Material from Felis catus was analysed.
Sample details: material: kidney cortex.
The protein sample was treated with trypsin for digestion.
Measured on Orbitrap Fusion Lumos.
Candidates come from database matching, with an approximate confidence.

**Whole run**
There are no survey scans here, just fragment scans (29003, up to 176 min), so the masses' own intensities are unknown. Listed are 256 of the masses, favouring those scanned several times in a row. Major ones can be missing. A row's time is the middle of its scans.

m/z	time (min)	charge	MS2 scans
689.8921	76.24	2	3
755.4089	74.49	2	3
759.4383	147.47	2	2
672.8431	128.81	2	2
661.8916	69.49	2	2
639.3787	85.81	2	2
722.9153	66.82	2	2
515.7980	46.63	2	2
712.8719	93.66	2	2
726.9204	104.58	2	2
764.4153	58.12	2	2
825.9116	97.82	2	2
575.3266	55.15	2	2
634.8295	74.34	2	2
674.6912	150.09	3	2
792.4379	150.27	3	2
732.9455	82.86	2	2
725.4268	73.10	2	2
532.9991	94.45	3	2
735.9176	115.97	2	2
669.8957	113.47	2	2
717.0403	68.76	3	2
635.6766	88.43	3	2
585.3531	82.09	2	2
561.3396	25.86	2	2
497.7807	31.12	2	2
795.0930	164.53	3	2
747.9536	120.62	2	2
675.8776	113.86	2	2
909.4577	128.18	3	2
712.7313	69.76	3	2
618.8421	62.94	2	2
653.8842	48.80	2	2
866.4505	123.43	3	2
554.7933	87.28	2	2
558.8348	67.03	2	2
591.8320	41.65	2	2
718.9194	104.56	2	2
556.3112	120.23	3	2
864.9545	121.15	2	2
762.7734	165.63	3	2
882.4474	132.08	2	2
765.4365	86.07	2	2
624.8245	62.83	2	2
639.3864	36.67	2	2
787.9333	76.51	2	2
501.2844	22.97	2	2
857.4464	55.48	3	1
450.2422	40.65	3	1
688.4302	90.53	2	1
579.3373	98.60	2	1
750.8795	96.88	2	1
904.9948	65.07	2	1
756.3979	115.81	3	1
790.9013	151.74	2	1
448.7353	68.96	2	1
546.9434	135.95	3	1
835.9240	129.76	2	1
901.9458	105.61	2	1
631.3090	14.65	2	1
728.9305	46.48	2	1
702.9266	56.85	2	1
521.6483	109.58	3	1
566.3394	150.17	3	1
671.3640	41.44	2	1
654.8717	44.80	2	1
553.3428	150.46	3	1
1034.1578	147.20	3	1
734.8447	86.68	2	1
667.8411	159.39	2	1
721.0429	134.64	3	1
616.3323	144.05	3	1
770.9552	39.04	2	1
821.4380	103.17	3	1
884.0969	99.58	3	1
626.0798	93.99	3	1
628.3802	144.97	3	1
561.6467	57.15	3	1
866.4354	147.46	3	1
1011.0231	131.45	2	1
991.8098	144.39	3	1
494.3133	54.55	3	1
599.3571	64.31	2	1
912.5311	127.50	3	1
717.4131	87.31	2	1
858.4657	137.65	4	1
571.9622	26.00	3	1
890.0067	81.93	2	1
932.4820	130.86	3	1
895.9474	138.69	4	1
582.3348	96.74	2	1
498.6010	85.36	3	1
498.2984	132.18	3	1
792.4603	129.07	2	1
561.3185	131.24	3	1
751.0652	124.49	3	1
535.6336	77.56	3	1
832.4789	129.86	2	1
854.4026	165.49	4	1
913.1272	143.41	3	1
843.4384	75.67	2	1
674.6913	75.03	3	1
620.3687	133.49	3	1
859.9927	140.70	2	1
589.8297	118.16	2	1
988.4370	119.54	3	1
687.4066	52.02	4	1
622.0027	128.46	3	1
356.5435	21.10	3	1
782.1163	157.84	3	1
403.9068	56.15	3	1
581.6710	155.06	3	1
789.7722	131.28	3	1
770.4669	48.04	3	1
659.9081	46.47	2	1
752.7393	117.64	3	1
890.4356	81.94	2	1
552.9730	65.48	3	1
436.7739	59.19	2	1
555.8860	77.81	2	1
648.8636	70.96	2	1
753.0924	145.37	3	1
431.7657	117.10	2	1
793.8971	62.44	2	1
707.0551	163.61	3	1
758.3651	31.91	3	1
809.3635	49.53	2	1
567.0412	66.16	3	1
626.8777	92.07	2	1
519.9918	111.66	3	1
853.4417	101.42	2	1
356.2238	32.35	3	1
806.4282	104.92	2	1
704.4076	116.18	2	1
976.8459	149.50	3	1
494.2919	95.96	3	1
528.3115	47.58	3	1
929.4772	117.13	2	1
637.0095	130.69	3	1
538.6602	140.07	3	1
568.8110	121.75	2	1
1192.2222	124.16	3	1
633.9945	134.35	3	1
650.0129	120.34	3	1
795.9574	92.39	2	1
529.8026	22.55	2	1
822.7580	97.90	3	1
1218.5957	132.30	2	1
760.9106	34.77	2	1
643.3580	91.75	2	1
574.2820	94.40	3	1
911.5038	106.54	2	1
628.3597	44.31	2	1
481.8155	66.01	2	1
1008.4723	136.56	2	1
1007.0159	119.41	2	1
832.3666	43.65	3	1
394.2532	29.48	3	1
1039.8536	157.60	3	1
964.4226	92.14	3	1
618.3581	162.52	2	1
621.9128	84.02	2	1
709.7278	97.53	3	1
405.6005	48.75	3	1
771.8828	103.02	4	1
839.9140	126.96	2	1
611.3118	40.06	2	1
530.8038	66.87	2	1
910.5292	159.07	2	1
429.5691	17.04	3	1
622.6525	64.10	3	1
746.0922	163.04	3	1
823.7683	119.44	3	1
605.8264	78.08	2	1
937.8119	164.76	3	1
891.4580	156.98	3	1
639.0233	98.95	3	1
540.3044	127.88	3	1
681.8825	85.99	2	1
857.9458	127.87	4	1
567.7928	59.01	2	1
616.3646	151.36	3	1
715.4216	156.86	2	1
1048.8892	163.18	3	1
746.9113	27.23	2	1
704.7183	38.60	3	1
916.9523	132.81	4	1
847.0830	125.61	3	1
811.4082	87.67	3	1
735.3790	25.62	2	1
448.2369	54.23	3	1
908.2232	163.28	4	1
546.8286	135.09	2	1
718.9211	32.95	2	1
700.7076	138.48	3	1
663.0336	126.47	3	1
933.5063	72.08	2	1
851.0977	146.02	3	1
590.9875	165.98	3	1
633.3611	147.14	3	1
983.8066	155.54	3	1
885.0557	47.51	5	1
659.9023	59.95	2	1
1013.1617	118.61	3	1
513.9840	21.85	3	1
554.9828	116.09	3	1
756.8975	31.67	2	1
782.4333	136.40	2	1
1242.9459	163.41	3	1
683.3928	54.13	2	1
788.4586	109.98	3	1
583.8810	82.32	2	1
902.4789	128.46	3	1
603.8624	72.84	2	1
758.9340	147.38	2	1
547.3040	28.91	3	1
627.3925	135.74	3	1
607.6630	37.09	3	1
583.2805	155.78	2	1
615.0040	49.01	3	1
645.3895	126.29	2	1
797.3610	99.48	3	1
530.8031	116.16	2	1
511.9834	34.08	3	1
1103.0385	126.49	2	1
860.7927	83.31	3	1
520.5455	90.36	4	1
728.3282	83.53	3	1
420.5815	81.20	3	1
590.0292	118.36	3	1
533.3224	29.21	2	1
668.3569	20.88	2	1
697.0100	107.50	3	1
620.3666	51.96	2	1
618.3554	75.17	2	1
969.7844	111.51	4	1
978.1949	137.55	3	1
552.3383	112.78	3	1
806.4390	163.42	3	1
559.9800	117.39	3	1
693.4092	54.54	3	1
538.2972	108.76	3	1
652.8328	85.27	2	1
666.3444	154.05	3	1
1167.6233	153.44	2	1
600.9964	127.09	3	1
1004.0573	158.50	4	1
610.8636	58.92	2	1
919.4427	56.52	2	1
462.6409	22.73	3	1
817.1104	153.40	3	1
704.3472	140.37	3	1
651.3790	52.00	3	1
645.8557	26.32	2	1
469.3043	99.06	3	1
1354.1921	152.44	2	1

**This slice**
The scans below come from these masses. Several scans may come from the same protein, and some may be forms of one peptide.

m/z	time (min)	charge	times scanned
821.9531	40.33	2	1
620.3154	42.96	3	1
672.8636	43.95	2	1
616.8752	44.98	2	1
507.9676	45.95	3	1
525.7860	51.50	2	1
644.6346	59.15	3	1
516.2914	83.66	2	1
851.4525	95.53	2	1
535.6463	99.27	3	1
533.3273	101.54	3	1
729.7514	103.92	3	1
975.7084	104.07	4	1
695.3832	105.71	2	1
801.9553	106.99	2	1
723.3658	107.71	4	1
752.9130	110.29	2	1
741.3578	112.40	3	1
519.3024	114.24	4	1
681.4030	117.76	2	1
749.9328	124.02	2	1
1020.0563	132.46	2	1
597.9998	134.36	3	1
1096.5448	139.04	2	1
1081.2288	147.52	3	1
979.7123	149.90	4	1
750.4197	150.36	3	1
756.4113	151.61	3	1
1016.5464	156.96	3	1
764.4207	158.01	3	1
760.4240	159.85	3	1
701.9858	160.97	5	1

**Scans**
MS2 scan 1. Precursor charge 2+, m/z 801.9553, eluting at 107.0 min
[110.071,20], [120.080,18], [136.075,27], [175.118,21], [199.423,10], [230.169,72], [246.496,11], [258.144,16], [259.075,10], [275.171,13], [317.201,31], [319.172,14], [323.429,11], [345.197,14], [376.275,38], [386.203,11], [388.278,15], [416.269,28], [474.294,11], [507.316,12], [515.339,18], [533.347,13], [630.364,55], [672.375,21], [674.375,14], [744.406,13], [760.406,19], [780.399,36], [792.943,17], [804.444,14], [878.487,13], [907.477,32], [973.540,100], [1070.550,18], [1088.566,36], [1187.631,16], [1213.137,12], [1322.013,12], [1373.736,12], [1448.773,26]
Peptide: (tmt)-SVVN(deam)GGINTVLGSR
Probability: 0.99
Fragment matches: y1 at 175.118, cleaved tag at 230.169, internal-LGS at 258.144, b1 at 317.201, y3 at 319.172, internal-GINT at 386.203, a2 at 388.278, b2 at 416.269, b3 at 515.339, b4 at 630.364, b6 at 744.406, parent-H2O²⁺ at 792.943, y10 at 973.540, y11-H2O at 1070.550, y11 at 1088.566, y12 at 1187.631

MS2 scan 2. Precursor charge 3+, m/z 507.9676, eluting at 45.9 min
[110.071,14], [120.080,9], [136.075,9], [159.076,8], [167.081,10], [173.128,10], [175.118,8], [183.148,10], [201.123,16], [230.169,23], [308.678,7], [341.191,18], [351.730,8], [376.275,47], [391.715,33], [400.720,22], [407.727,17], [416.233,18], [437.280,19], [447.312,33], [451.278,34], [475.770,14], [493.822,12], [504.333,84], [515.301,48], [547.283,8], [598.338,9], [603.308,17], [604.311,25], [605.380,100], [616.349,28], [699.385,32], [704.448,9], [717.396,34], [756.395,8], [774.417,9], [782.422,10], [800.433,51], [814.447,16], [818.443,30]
Peptide: (tmt)-DAVTTTVTGAK(tmt)
Probability: 0.99
Fragment matches: internal-TG at 159.076, internal-VT-CO at 173.128, internal-VT at 201.123, cleaved tag at 230.169, y1 at 376.275, b2 at 416.233, y2 at 447.312, y3 at 504.333, b3 at 515.301, b4-H2O at 598.338, y4 at 605.380, b4 at 616.349, b5-H2O at 699.385, y5 at 704.448, b5 at 717.396, b6-H2O at 800.433, b6 at 818.443

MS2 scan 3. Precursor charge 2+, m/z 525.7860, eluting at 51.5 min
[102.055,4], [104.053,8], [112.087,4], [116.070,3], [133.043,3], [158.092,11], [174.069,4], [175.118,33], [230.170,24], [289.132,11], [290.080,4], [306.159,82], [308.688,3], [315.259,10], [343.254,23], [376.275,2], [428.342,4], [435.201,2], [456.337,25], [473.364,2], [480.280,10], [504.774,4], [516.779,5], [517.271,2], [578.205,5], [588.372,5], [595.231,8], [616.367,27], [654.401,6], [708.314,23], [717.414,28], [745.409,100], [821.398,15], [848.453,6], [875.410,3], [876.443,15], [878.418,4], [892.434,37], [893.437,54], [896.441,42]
Peptide: unassigned

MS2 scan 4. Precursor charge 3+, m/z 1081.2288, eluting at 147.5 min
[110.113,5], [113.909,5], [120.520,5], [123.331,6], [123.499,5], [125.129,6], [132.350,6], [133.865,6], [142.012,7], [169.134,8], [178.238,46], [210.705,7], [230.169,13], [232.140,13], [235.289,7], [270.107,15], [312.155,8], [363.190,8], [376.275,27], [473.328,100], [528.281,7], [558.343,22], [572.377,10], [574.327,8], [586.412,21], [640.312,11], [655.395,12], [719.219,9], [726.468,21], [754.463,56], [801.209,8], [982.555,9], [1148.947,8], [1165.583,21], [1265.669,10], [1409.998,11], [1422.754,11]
Peptide: (tmt)-TVQPVPMGPDGLPVDASSVSNNYIQTLGR
Probability: 0.90
Fragment matches: cleaved tag at 230.169, y2 at 232.140, internal-GPD at 270.107, internal-PVD at 312.155, b3 at 558.343, y5 at 574.327, b4 at 655.395, a5 at 726.468, b5 at 754.463, b7 at 982.555, y10 at 1165.583

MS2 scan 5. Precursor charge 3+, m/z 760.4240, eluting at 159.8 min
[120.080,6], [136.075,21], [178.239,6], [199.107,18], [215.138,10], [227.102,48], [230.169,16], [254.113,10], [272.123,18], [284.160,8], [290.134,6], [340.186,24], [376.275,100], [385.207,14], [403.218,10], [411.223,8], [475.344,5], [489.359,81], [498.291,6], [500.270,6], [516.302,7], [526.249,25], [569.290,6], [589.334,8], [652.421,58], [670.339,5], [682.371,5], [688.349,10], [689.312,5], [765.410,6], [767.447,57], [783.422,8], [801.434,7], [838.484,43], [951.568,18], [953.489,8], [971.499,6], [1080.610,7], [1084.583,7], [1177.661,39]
Peptide: unassigned

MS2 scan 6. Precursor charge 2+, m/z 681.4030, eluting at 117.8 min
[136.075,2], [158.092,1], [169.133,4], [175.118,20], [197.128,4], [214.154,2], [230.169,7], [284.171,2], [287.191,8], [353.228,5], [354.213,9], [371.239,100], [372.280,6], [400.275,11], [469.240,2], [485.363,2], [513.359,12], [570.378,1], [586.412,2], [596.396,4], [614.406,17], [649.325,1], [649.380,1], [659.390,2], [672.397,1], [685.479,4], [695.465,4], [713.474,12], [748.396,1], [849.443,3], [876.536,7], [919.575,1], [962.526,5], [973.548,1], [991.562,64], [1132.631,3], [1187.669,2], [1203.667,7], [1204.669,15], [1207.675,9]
Peptide: (tmt)-GILTVYDPVR
Probability: 0.99
Fragment matches: immonium Y at 136.075, y1-NH3 at 158.092, internal-PV-CO at 169.133, y1 at 175.118, internal-PV at 197.128, cleaved tag at 230.169, b1 at 287.191, y3-H2O at 353.228, y3-NH3 at 354.213, y3 at 371.239, a2 at 372.280, b2 at 400.275, y4-NH3 at 469.240, a3 at 485.363, b3 at 513.359, a4 at 586.412, b4-H2O at 596.396, b4 at 614.406, y5 at 649.325, parent-H2O²⁺ at 672.397, a5 at 685.479, b5-H2O at 695.465, b5 at 713.474, y6 at 748.396, y7 at 849.443, b6 at 876.536, y8 at 962.526, b7-H2O at 973.548, b7 at 991.562

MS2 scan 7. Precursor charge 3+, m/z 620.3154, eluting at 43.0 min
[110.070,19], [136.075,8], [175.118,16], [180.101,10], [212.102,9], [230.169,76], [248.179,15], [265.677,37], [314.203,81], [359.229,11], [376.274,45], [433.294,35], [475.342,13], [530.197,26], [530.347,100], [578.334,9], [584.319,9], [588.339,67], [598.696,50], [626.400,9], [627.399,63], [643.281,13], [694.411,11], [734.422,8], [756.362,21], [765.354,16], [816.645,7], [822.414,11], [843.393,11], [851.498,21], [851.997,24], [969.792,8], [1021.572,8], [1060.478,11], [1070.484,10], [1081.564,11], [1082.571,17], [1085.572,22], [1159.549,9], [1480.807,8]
Peptide: NYDHILSTGC(cam)APPGK(tmt)
Probability: 0.99
Fragment matches: immonium H at 110.070, immonium Y at 136.075, cleaved tag at 230.169, y3²⁺ at 265.677, y4²⁺ at 314.203, y1 at 376.274, y2 at 433.294, b4 at 530.197, y3 at 530.347, y4 at 627.399, b5 at 643.281, b6 at 756.362, b7 at 843.393

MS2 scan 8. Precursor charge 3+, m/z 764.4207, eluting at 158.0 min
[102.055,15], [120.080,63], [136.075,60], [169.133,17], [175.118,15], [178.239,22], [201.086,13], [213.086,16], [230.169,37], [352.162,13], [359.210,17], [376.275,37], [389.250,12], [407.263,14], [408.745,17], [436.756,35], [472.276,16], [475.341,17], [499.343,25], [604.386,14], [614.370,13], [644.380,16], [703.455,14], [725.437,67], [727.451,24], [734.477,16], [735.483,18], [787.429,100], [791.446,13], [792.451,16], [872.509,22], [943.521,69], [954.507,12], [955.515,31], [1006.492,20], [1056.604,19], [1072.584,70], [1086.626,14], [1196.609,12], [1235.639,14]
Peptide: (tmt)-VGLPEFAEYLGVPVSDTLR
Probability: 0.99
Fragment matches: immonium E at 102.055, immonium F at 120.080, immonium Y at 136.075, y1 at 175.118, internal-AE at 201.086, cleaved tag at 230.169, y3 at 389.250, b3 at 499.343, b5 at 725.437, y7 at 787.429, b6 at 872.509, y9 at 943.521, y10 at 1056.604, b8 at 1072.584, b9 at 1235.639

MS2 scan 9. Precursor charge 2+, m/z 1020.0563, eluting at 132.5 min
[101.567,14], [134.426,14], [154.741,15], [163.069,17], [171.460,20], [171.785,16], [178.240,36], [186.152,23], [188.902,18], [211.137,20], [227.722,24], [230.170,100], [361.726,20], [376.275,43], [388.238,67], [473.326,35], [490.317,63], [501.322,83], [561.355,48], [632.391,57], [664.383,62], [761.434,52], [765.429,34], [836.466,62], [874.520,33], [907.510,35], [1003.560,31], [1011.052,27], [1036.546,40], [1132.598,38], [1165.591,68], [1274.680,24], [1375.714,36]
Peptide: (tmt)-GTIYTAAEEIEAAGGK(tmt)
Probability: 0.99
Fragment matches: cleaved tag at 230.170, y1 at 376.275, b2 at 388.238, a3 at 473.326, y3 at 490.317, b3 at 501.322, y4 at 561.355, y5 at 632.391, b4 at 664.383, y6 at 761.434, b5 at 765.429, b6 at 836.466, y7 at 874.520, b7 at 907.510, y8 at 1003.560, parent-H2O²⁺ at 1011.052, b8 at 1036.546, y9 at 1132.598, b9 at 1165.591, y11 at 1274.680, y12 at 1375.714

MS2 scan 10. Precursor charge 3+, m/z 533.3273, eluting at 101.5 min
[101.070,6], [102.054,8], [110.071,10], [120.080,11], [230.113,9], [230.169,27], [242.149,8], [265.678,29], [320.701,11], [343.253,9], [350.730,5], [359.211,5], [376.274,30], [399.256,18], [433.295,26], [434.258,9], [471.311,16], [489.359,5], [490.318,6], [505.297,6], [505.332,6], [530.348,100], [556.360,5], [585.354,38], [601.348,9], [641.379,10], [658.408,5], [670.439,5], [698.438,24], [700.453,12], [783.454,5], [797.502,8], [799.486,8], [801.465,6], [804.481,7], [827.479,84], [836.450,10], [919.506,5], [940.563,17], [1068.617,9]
Peptide: (tmt)-GNLSLSPPLNK(tmt)
Probability: 0.99
Fragment matches: cleaved tag at 230.169, y4²⁺ at 350.730, y1 at 376.274, y5²⁺ at 399.256, y6-NH3²⁺ at 434.258, y2 at 490.318, b4 at 601.348, y4 at 700.453, b6-H2O at 783.454, y5 at 797.502, parent²⁺ at 799.486, b6 at 801.465

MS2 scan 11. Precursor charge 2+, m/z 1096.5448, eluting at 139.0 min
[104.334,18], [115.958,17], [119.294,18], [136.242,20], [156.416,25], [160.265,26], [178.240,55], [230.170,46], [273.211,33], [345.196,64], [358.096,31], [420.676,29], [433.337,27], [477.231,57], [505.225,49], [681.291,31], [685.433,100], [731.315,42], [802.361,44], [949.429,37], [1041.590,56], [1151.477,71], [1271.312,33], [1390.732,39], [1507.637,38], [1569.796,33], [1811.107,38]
Peptide: (tmt)-DC(cam)PEAFSDIQDVQILGR
Probability: 0.90
Fragment matches: cleaved tag at 230.170, b1 at 345.196, a2 at 477.231, b2 at 505.225, y6 at 685.433, b4 at 731.315, b5 at 802.361, b6 at 949.429, y9 at 1041.590, b8 at 1151.477, y12 at 1390.732, b11 at 1507.637

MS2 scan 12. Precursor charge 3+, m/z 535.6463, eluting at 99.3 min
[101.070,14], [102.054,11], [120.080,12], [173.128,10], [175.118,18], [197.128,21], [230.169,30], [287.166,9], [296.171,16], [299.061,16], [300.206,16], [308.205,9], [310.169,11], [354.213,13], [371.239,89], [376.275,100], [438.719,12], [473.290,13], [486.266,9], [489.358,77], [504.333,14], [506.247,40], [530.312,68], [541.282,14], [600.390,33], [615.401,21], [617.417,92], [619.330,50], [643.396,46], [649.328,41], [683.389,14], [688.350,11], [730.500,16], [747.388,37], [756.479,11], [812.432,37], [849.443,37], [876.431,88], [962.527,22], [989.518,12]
Relative to scan 6, the neutral mass is about 243.13 Da heavier. Recurring here: scan 6's y1, y3, y5, y7 and y8. Shifted by that mass: that scan's b1 to 530.312 (b3 here), b2 to 643.396 (b4 here), b3 to 756.479 (b5 here).
Peptide: DK(tmt)GILTVYDPVR
Probability: 0.99
Fragment matches: y1 at 175.118, cleaved tag at 230.169, y3-NH3 at 354.213, y3 at 371.239, b2 at 473.290, y4 at 486.266, b3 at 530.312, a4 at 615.401, b4 at 643.396, y5 at 649.328, b5 at 756.479, y7 at 849.443, y8 at 962.527

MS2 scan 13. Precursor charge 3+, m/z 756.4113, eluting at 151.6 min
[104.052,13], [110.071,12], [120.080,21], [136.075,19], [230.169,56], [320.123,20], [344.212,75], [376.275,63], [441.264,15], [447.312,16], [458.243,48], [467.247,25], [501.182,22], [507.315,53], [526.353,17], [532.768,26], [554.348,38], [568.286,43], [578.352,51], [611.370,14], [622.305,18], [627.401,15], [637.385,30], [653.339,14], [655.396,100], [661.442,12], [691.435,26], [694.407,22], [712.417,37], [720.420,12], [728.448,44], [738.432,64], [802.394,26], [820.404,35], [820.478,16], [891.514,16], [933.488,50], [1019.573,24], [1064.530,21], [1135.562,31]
Peptide: (tmt)-SMSSPTIMAIGAAELAMK(tmt)
Probability: 0.99
Fragment matches: immonium M at 104.052, cleaved tag at 230.169, y1 at 376.275, y2 at 507.315, y3 at 578.352, b4 at 622.305, y4 at 691.435, b6-H2O at 802.394, b6 at 820.404, y5 at 820.478, y6 at 891.514, b7 at 933.488, y8 at 1019.573, b8 at 1064.530, b9 at 1135.562

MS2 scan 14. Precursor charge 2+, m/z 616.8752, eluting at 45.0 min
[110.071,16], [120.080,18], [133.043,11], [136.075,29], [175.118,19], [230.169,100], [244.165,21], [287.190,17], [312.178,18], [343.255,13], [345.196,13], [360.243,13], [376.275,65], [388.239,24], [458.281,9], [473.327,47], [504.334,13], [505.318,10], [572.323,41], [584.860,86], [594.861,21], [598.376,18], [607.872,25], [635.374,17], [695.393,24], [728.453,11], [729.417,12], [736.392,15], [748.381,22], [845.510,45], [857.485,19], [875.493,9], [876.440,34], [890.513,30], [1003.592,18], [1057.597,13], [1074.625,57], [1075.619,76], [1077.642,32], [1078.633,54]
Peptide: (tmt)-GTPLMQK(tmt)
Probability: 0.98
Fragment matches: cleaved tag at 230.169, b1 at 287.190, a2 at 360.243, y1 at 376.275, b2 at 388.239, y2 at 504.334, b4 at 598.376, parent-H2O²⁺ at 607.872, y3 at 635.374, b5 at 729.417, y5 at 845.510

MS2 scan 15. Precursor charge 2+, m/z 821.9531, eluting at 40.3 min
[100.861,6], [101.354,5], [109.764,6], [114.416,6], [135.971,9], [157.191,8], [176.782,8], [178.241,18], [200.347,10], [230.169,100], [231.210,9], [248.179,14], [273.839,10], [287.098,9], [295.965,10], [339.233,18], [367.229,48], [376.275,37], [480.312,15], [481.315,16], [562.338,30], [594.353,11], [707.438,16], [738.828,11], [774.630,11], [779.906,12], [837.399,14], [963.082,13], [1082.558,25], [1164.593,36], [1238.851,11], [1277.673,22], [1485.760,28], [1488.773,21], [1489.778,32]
Peptide: (tmt)-HLGGLVC(cam)DGEK(tmt)
Probability: 0.99
Fragment matches: cleaved tag at 230.169, a1 at 339.233, b1 at 367.229, y1 at 376.275, b2 at 480.312, y3 at 562.338, b4 at 594.353, b5 at 707.438, y5 at 837.399

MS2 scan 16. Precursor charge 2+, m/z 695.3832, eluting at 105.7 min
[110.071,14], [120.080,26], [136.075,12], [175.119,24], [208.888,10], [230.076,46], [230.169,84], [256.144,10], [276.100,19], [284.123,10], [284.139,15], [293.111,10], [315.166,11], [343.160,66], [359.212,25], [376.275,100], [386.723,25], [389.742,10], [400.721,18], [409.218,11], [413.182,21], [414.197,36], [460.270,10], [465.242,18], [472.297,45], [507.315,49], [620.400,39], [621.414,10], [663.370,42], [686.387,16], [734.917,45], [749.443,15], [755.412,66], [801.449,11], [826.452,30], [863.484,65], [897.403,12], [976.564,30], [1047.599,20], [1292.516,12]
Peptide: NDIAINELMK(tmt)
Probability: 0.99
Fragment matches: b2 at 230.076, cleaved tag at 230.169, a3 at 315.166, b3 at 343.160, y1 at 376.275, b4 at 414.197, y2 at 507.315, y3 at 620.400, y4 at 749.443, y5 at 863.484, y6 at 976.564, y7 at 1047.599

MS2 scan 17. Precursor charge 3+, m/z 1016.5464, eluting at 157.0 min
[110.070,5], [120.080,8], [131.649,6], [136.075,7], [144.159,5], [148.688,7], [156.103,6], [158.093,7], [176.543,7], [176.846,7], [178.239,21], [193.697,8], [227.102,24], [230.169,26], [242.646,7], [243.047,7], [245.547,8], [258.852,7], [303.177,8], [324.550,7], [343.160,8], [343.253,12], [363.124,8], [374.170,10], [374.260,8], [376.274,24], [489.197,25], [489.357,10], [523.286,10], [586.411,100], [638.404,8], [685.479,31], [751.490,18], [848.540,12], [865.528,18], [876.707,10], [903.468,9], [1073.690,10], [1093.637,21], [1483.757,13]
Peptide: (tmt)-LPPTLNLDC(cam)TEPEFDLNYVPLK(tmt) as its M+1 isotope
Probability: 0.99
Fragment matches: immonium F at 120.080, immonium Y at 136.075, internal-EP at 227.102, cleaved tag at 230.169, internal-NLD at 343.160, b1 at 343.253, internal-PEF at 374.170, y1 at 376.274, internal-PEFD at 489.197, y2 at 489.357, internal-PPTLN at 523.286, y3 at 586.411, b4 at 638.404, y4 at 685.479, b5 at 751.490, y5 at 848.540, b6 at 865.528, b8 at 1093.637, b11 at 1483.757

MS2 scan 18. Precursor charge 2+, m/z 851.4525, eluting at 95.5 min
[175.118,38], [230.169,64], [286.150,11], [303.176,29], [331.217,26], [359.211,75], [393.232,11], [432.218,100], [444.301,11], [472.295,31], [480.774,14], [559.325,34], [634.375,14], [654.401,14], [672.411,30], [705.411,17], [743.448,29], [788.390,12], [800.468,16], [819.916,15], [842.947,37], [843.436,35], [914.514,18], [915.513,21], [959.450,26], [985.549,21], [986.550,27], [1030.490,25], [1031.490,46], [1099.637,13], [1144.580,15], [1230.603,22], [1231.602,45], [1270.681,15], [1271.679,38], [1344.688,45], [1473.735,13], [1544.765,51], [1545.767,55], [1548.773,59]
Peptide: (tmt)-ELSLAGNALGDEGAR
Probability: 0.99
Fragment matches: y1 at 175.118, cleaved tag at 230.169, y3-NH3 at 286.150, y3 at 303.176, a1 at 331.217, b1 at 359.211, y4 at 432.218, a2 at 444.301, b2 at 472.295, b3 at 559.325, b4-H2O at 654.401, b4 at 672.411, b5 at 743.448, y8 at 788.390, b6 at 800.468, b7 at 914.514, b7 13C at 915.513, y10 at 959.450, b8 at 985.549, y11 at 1030.490, y13 at 1230.603, b11 at 1270.681

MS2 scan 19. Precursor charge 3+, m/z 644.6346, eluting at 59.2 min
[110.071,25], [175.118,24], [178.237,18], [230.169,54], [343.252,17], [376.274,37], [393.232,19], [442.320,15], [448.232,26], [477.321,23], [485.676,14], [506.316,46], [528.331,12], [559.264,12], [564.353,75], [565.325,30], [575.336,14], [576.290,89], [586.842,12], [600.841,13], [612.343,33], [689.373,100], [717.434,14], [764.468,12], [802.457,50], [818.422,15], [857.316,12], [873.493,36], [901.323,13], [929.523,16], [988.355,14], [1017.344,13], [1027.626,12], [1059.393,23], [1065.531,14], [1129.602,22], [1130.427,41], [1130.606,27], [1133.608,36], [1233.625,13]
Peptide: IC(cam)GC(cam)HASDSAALLQC(cam)LR
Probability: 0.99
Fragment matches: immonium H at 110.071, y1 at 175.118, y3 at 448.232, b9-H2O²⁺ at 485.676, y4-NH3 at 559.264, y4 at 576.290, y5 at 689.373, y6 at 802.457, y7 at 873.493, b8 at 901.323, b9 at 988.355, b10 at 1059.393, b11 at 1130.427, y11 at 1233.625

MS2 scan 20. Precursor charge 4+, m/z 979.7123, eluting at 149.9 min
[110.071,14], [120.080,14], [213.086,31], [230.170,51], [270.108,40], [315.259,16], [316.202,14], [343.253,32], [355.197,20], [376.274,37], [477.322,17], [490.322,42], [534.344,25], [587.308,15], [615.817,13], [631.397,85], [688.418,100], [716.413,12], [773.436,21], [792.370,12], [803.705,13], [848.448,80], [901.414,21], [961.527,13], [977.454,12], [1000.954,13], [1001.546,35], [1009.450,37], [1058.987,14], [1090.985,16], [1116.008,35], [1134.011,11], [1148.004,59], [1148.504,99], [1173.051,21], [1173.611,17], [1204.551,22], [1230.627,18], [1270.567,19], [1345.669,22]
Peptide: (tmt)-LFPEGLDQTDM(ox)HGDSEYNIMFGPDIC(cam)GPGTK(tmt)
Probability: 0.99
Fragment matches: immonium H at 110.071, immonium F at 120.080, internal-PD at 213.086, cleaved tag at 230.170, internal-GPD at 270.108, a1 at 315.259, y4²⁺ at 316.202, b1 at 343.253, y1 at 376.274, y2 at 477.322, b2 at 490.322, y3 at 534.344, y9²⁺ at 587.308, y10²⁺ at 615.817, y4 at 631.397, y5 at 688.418, b4 at 716.413, b5 at 773.436, y6 at 848.448, b14²⁺ at 901.414, y7 at 961.527, b7 at 1001.546, b16²⁺ at 1009.450, b17²⁺ at 1090.985, b18²⁺ at 1148.004, b18²⁺ 13C at 1148.504, y9 at 1173.611, b19²⁺ at 1204.551, y10 at 1230.627, b10 at 1345.669

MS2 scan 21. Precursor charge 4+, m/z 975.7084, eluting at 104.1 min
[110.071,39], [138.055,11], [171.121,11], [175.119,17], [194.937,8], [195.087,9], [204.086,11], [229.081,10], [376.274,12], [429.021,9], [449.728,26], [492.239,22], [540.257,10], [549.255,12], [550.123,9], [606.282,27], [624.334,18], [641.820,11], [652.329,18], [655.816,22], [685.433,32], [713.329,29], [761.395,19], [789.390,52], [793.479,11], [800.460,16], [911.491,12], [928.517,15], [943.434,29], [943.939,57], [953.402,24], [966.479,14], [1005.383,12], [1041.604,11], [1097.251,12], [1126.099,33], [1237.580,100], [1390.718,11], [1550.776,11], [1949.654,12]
Peptide: (tmt)-VC(cam)YHHGNNVDPEERDC(cam)PEAFSDIQDVQILGR as its M+1 isotope
Probability: 0.90
Fragment matches: immonium H at 110.071, y1 at 175.119, internal-HG at 195.087, b6²⁺ at 492.239, b7-H2O²⁺ at 540.257, b7²⁺ at 549.255, b8²⁺ at 606.282, a3 at 624.334, b3 at 652.329, b9²⁺ at 655.816, y6 at 685.433, b10²⁺ at 713.329, a4 at 761.395, b4 at 789.390, y7 at 800.460, y8-NH3 at 911.491, y8 at 928.517, b22³⁺ at 953.402, y9 at 1041.604, y21²⁺ at 1237.580, y12 at 1390.718

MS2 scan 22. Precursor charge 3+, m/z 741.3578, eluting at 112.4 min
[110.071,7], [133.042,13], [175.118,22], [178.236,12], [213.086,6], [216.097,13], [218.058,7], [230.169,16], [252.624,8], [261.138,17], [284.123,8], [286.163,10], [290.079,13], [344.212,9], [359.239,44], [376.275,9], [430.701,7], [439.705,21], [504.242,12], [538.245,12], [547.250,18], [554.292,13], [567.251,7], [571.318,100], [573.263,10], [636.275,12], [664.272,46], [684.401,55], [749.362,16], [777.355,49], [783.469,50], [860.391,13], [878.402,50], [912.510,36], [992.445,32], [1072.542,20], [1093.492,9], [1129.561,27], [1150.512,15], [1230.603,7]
Peptide: (tmt)-NC(cam)C(cam)LTNTGC(cam)EVLPDALR
Probability: 0.99
Fragment matches: immonium C(cam) at 133.042, y1 at 175.118, internal-PD at 213.086, internal-TN at 216.097, internal-GC(cam) at 218.058, cleaved tag at 230.169, internal-PDA at 284.123, y5²⁺ at 286.163, internal-C(cam)E at 290.079, b1 at 344.212, y3 at 359.239, b2 at 504.242, y5-NH3 at 554.292, y5 at 571.318, a3 at 636.275, b3 at 664.272, y6 at 684.401, a4 at 749.362, b4 at 777.355, y7 at 783.469, b5-H2O at 860.391, b5 at 878.402, y8 at 912.510, b6 at 992.445, y9 at 1072.542, b7 at 1093.492, y10 at 1129.561, b8 at 1150.512, y11 at 1230.603

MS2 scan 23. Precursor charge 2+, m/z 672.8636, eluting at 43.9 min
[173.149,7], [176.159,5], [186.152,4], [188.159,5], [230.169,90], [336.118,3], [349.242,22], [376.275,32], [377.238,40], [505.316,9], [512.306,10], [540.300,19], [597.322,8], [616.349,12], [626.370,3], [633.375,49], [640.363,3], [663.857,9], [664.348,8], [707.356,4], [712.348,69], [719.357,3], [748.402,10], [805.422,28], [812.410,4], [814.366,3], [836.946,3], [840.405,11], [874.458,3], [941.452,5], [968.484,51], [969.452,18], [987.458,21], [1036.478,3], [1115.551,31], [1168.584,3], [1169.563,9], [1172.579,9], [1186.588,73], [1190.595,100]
Peptide: (tmt)-FYGDQEK(tmt)
Probability: 0.99
Fragment matches: cleaved tag at 230.169, internal-YGD at 336.118, a1 at 349.242, y1 at 376.275, b1 at 377.238, y2 at 505.316, a2 at 512.306, b2 at 540.300, b3 at 597.322, y3-NH3 at 616.349, y3 at 633.375, parent-H2O²⁺ at 663.857, parent-NH3²⁺ at 664.348, b4 at 712.348, y4 at 748.402, y5 at 805.422, a5 at 812.410, b5 at 840.405, a6 at 941.452, y6 at 968.484, b6 at 969.452

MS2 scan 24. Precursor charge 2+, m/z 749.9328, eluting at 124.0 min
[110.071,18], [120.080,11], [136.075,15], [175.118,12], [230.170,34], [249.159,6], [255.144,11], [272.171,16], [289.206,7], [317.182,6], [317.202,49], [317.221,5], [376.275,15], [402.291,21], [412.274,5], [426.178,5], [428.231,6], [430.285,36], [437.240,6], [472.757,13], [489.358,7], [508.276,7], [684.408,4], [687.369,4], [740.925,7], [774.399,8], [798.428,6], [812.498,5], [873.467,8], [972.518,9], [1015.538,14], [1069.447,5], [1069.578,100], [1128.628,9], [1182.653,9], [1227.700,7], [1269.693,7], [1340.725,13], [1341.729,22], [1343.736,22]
Peptide: (tmt)-SIPC(cam)SVAALVPR
Probability: 0.99
Fragment matches: y1 at 175.118, cleaved tag at 230.170, y2-NH3 at 255.144, y2 at 272.171, a1 at 289.206, b1 at 317.202, a2 at 402.291, b2-H2O at 412.274, b2 at 430.285, b4 at 687.369, parent-H2O²⁺ at 740.925, b5 at 774.399, y8 at 812.498, b6 at 873.467, y9 at 972.518, b8 at 1015.538, y10 at 1069.578, b9 at 1128.628, y11 at 1182.653, b10 at 1227.700

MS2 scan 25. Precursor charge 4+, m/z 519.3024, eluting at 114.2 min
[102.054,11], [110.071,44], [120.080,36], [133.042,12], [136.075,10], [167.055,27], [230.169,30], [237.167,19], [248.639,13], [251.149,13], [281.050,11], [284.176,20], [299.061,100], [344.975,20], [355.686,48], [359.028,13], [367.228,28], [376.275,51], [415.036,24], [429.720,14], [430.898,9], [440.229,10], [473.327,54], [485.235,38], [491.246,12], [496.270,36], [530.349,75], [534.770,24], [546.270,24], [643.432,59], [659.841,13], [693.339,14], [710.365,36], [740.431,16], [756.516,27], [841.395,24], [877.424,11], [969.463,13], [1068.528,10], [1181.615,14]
Peptide: (tmt)-HEVDMQVLHLLGPK(tmt)
Probability: 0.99
Fragment matches: immonium E at 102.054, immonium H at 110.071, cleaved tag at 230.169, y2²⁺ at 237.167, b2²⁺ at 248.639, internal-LH at 251.149, b4²⁺ at 355.686, b1 at 367.228, y1 at 376.275, b9³⁺ at 440.229, y2 at 473.327, b6²⁺ at 485.235, b2 at 496.270, y3 at 530.349, b7²⁺ at 534.770, y4 at 643.432, b9²⁺ at 659.841, b4 at 710.365, y11²⁺ at 740.431, y5 at 756.516, b6 at 969.463, b7 at 1068.528, b8 at 1181.615

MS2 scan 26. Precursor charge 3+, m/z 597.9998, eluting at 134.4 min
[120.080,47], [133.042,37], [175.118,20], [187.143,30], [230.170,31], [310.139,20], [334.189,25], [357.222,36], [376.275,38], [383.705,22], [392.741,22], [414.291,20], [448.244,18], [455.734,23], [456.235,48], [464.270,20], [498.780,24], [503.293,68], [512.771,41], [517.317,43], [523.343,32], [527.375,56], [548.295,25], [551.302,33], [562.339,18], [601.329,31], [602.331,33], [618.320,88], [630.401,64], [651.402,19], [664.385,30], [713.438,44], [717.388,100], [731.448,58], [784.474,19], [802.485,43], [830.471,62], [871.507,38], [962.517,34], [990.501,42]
Peptide: (tmt)-VTSLTAC(cam)LVDQSLR
Probability: 0.99
Fragment matches: immonium C(cam) at 133.042, y1 at 175.118, cleaved tag at 230.170, y3-H2O at 357.222, y4 at 503.293, b3 at 517.317, y5 at 618.320, b4 at 630.401, b5-H2O at 713.438, y6 at 717.388, b5 at 731.448, b6-H2O at 784.474, b6 at 802.485, y7 at 830.471, b7 at 962.517, y8 at 990.501

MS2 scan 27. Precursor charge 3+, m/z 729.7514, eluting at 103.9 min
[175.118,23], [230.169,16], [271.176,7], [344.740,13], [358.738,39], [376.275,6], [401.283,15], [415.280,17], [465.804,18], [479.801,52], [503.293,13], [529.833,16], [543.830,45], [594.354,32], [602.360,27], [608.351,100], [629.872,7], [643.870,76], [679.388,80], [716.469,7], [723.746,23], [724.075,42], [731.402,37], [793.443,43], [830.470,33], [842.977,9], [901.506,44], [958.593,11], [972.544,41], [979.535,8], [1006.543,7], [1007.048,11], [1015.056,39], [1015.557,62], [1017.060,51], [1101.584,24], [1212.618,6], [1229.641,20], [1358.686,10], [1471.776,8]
Peptide: (tmt)-K(tmt)EIEQEAAVEVSQLR
Probability: 0.99
Fragment matches: y1 at 175.118, cleaved tag at 230.169, y2-NH3 at 271.176, b2²⁺ at 358.738, b3²⁺ at 415.280, b4²⁺ at 479.801, y4 at 503.293, b5²⁺ at 543.830, y5 at 602.360, b6²⁺ at 608.351, b7²⁺ at 643.870, b8²⁺ at 679.388, b2 at 716.469, parent-H2O³⁺ at 723.746, parent-NH3³⁺ at 724.075, y6 at 731.402, b10²⁺ at 793.443, y7 at 830.470, b11²⁺ at 842.977, y8 at 901.506, b4 at 958.593, y9 at 972.544, y10 at 1101.584, y11-NH3 at 1212.618, y11 at 1229.641, y12 at 1358.686, y13 at 1471.776

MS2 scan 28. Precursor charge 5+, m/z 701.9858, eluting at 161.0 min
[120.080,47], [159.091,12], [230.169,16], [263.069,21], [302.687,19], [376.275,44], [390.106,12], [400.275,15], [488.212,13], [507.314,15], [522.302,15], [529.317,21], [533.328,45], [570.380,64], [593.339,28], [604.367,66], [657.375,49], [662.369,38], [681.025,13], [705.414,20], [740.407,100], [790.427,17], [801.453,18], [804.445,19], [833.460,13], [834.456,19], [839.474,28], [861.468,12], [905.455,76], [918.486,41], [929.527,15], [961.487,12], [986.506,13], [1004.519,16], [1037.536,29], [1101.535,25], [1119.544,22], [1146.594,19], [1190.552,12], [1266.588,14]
Peptide: (tmt)-AVEQFGGIDILVNNASAISLTNTLETPMK(tmt) as its M+1 isotope
Probability: 0.80
Fragment matches: immonium F at 120.080, cleaved tag at 230.169, y3²⁺ at 302.687, y1 at 376.275, b2 at 400.275, y2 at 507.314, b3 at 529.317, y3 at 604.367, b4 at 657.375, y4 at 705.414, b5 at 804.445, y5 at 834.456, b6 at 861.468, b7 at 918.486, y6-H2O at 929.527, b9 at 1146.594

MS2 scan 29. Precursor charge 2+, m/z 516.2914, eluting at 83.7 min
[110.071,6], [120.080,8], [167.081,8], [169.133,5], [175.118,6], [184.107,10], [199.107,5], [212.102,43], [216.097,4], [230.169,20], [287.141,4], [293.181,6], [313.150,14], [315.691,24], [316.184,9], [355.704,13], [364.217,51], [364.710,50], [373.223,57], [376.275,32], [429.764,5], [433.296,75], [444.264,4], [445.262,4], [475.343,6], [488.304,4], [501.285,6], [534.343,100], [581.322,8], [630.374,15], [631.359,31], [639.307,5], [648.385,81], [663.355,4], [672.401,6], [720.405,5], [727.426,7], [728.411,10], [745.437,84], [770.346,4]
Peptide: (ac)-MLPNTGK(tmt)
Probability: 0.99
Fragment matches: internal-PN-CO at 184.107, internal-PN at 212.102, internal-NT at 216.097, cleaved tag at 230.169, b2 at 287.141, internal-PNT at 313.150, y4-H2O²⁺ at 315.691, y4-NH3²⁺ at 316.184, y5-H2O²⁺ at 364.217, y5-NH3²⁺ at 364.710, y5²⁺ at 373.223, y1 at 376.275, y6²⁺ at 429.764, y2 at 433.296, y3 at 534.343, y4-H2O at 630.374, y4-NH3 at 631.359, y4 at 648.385, y5-H2O at 727.426, y5-NH3 at 728.411, y5 at 745.437

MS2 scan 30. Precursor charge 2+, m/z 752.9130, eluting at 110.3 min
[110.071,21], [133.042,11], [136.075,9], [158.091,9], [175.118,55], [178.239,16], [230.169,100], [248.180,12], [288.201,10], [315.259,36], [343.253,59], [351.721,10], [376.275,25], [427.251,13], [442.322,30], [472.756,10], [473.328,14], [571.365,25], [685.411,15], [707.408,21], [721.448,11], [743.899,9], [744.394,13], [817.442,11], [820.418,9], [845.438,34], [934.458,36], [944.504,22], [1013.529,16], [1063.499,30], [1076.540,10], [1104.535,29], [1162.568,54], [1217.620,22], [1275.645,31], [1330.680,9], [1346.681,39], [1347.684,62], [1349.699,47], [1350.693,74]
Peptide: (tmt)-LVENC(cam)VC(cam)LLR
Probability: 0.99
Fragment matches: immonium C(cam) at 133.042, y1-NH3 at 158.091, y1 at 175.118, cleaved tag at 230.169, y2 at 288.201, a1 at 315.259, b1 at 343.253, b2 at 442.322, b3 at 571.365, b4 at 685.411, parent-H2O²⁺ at 743.899, parent-NH3²⁺ at 744.394, a5 at 817.442, y6 at 820.418, b5 at 845.438, y7 at 934.458, b6 at 944.504, y8 at 1063.499, a7 at 1076.540, b7 at 1104.535, y9 at 1162.568, b8 at 1217.620

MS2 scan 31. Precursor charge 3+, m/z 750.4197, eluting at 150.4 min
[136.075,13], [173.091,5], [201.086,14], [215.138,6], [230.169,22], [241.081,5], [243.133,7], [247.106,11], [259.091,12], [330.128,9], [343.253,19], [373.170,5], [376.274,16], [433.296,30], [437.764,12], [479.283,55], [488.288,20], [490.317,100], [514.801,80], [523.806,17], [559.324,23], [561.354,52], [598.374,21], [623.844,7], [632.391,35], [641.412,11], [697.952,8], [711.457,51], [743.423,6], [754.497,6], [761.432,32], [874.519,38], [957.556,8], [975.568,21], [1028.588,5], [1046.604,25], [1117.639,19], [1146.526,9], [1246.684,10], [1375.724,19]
Compared with scan 9, this peptide measures about 210.14 Da heavier. Recurring here: that scan's y1, y3, y4, y5 and y6. Moved by the same mass: that scan's b2 to 598.374 (b4 here), b3 to 711.457 (b5 here), b4 to 874.519 (b6 here), b5 to 975.568 (b7 here), b6 to 1046.604 (b8 here).
Peptide: (tmt)-LPGTIYTAAEEIEAAGGK(tmt)
Probability: 0.99
Fragment matches: immonium Y at 136.075, internal-TA at 173.091, internal-AE at 201.086, internal-TI at 215.138, cleaved tag at 230.169, internal-EE-H2O at 241.081, internal-EI at 243.133, internal-EE at 259.091, internal-AEE at 330.128, b1 at 343.253, internal-TAAE at 373.170, y1 at 376.274, y2 at 433.296, y7²⁺ at 437.764, y3 at 490.317, y4 at 561.354, b4 at 598.374, y5 at 632.391, b5 at 711.457, y6-H2O at 743.423, y6 at 761.432, b6 at 874.519, b7-H2O at 957.556, b7 at 975.568, b8-H2O at 1028.588, b8 at 1046.604, b9 at 1117.639, b10 at 1246.684, b11 at 1375.724

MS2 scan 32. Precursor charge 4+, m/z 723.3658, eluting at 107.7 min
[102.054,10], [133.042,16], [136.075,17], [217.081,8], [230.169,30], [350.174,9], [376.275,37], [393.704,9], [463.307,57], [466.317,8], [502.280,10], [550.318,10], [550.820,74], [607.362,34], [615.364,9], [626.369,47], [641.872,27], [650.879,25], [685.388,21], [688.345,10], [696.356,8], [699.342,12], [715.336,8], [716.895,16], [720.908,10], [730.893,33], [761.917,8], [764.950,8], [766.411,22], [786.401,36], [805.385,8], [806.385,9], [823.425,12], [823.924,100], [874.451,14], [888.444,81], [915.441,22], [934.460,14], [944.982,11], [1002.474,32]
Peptide: (tmt)-K(tmt)DVSPDLSC(cam)ADELSEC(cam)YSK(tmt)
Probability: 0.99
Fragment matches: immonium E at 102.054, immonium C(cam) at 133.042, immonium Y at 136.075, internal-SE at 217.081, cleaved tag at 230.169, y1 at 376.275, y4²⁺ at 393.704, y2 at 463.307, b6²⁺ at 550.820, b7²⁺ at 607.362, y3 at 626.369, b8-H2O²⁺ at 641.872, b8²⁺ at 650.879, b9²⁺ at 730.893, b10²⁺ at 766.411, y4 at 786.401, b11²⁺ at 823.924, b12²⁺ at 888.444, y5 at 915.441, b13²⁺ at 944.982, y6 at 1002.474

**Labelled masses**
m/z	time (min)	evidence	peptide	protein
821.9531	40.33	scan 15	(tmt)-HLGGLVC(cam)DGEK(tmt)	PIPOX
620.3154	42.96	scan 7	NYDHILSTGC(cam)APPGK(tmt)	GNMT
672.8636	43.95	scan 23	(tmt)-FYGDQEK(tmt)	CALR
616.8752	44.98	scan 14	(tmt)-GTPLMQK(tmt)	CTNND1
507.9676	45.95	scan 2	(tmt)-DAVTTTVTGAK(tmt)	PLIN2
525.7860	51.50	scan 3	unknown	-
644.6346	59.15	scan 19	IC(cam)GC(cam)HASDSAALLQC(cam)LR	CES5A
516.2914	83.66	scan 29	(ac)-MLPNTGK(tmt)	HSDL2
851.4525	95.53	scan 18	(tmt)-ELSLAGNALGDEGAR	RNH1
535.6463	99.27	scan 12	DK(tmt)GILTVYDPVR	LAMP2
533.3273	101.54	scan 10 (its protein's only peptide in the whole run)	(tmt)-GNLSLSPPLNK(tmt)	IFT22 (rests on one peptide)
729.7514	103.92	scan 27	(tmt)-K(tmt)EIEQEAAVEVSQLR	UQCRFS1
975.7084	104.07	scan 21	(tmt)-VC(cam)YHHGNNVDPEERDC(cam)PEAFSDIQDVQILGR as its M+1 isotope	PIPOX
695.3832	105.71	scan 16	NDIAINELMK(tmt)	PSMD7
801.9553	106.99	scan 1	(tmt)-SVVN(deam)GGINTVLGSR	PLIN2
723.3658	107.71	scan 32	(tmt)-K(tmt)DVSPDLSC(cam)ADELSEC(cam)YSK(tmt)	CLCC1
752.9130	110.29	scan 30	(tmt)-LVENC(cam)VC(cam)LLR	CTNND1
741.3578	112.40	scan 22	(tmt)-NC(cam)C(cam)LTNTGC(cam)EVLPDALR	RNH1
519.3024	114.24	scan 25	(tmt)-HEVDMQVLHLLGPK(tmt)	QARS1
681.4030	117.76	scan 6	(tmt)-GILTVYDPVR	LAMP2
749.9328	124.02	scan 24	(tmt)-SIPC(cam)SVAALVPR	OXSM
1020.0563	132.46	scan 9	(tmt)-GTIYTAAEEIEAAGGK(tmt)	HSDL2
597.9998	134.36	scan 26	(tmt)-VTSLTAC(cam)LVDQSLR	THY1
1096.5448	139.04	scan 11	(tmt)-DC(cam)PEAFSDIQDVQILGR	PIPOX
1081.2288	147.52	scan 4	(tmt)-TVQPVPMGPDGLPVDASSVSNNYIQTLGR	CTNND1
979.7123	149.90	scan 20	(tmt)-LFPEGLDQTDM(ox)HGDSEYNIMFGPDIC(cam)GPGTK(tmt)	CALR
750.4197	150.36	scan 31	(tmt)-LPGTIYTAAEEIEAAGGK(tmt)	HSDL2
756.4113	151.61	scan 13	(tmt)-SMSSPTIMAIGAAELAMK(tmt)	OXSM
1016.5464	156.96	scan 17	(tmt)-LPPTLNLDC(cam)TEPEFDLNYVPLK(tmt) as its M+1 isotope	OXSM
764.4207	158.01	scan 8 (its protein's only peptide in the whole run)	(tmt)-VGLPEFAEYLGVPVSDTLR	LPCAT1 (rests on one peptide)
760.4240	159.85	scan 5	unknown	-
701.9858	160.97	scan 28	(tmt)-AVEQFGGIDILVNNASAISLTNTLETPMK(tmt) as its M+1 isotope (uncertain)	HSDL2, if the peptide is right

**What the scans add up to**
- Scans 1 and 2: 2 peptides of Perilipin (PLIN2, A0ABI7YFU1). These scans cover residues 117-127 and 154-167 of its 436 residues.
- Scans 4, 14 and 30: 3 peptides of Catenin delta 1 (CTNND1, A0ABI8A073). These scans cover residues 128-156, 551-560 and 907-913 of its 914 residues.
- Scans 6 and 12: 2 peptides of Lysosome-associated membrane glycoprotein 2 (LAMP2, A0ABI7VUZ0). These scans cover residues 189-200 of its 469 residues.
- Scans 9, 29 and 31: 3 peptides of Hydroxysteroid dehydrogenase-like protein 2 (HSDL2, A0ABI7WY11). These scans cover residues 1-7 and 50-67 of its 418 residues. Scan 28 may belong here too.
- Scans 11, 15 and 21: 3 peptides of FAD dependent oxidoreductase domain-containing protein (PIPOX, A0ABI8ALK1). These scans cover residues 164-174 and 272-302 of its 392 residues.
- Scans 13, 17 and 24: 3 peptides of 3-oxoacyl-[acyl-carrier-protein] synthase, mitochondrial (OXSM, A0ABI7X152). These scans cover residues 84-95, 115-132 and 408-429 of its 460 residues.
- Scans 18 and 22: 2 peptides of Ribonuclease inhibitor (RNH1, A0ABI7W5Q9). These scans cover residues 132-148 and 326-340 of its 499 residues.
- Scans 20 and 23: 2 peptides of Calreticulin (CALR, A0ABI8ARZ6). These scans cover residues 56-62 and 112-142 of its 417 residues.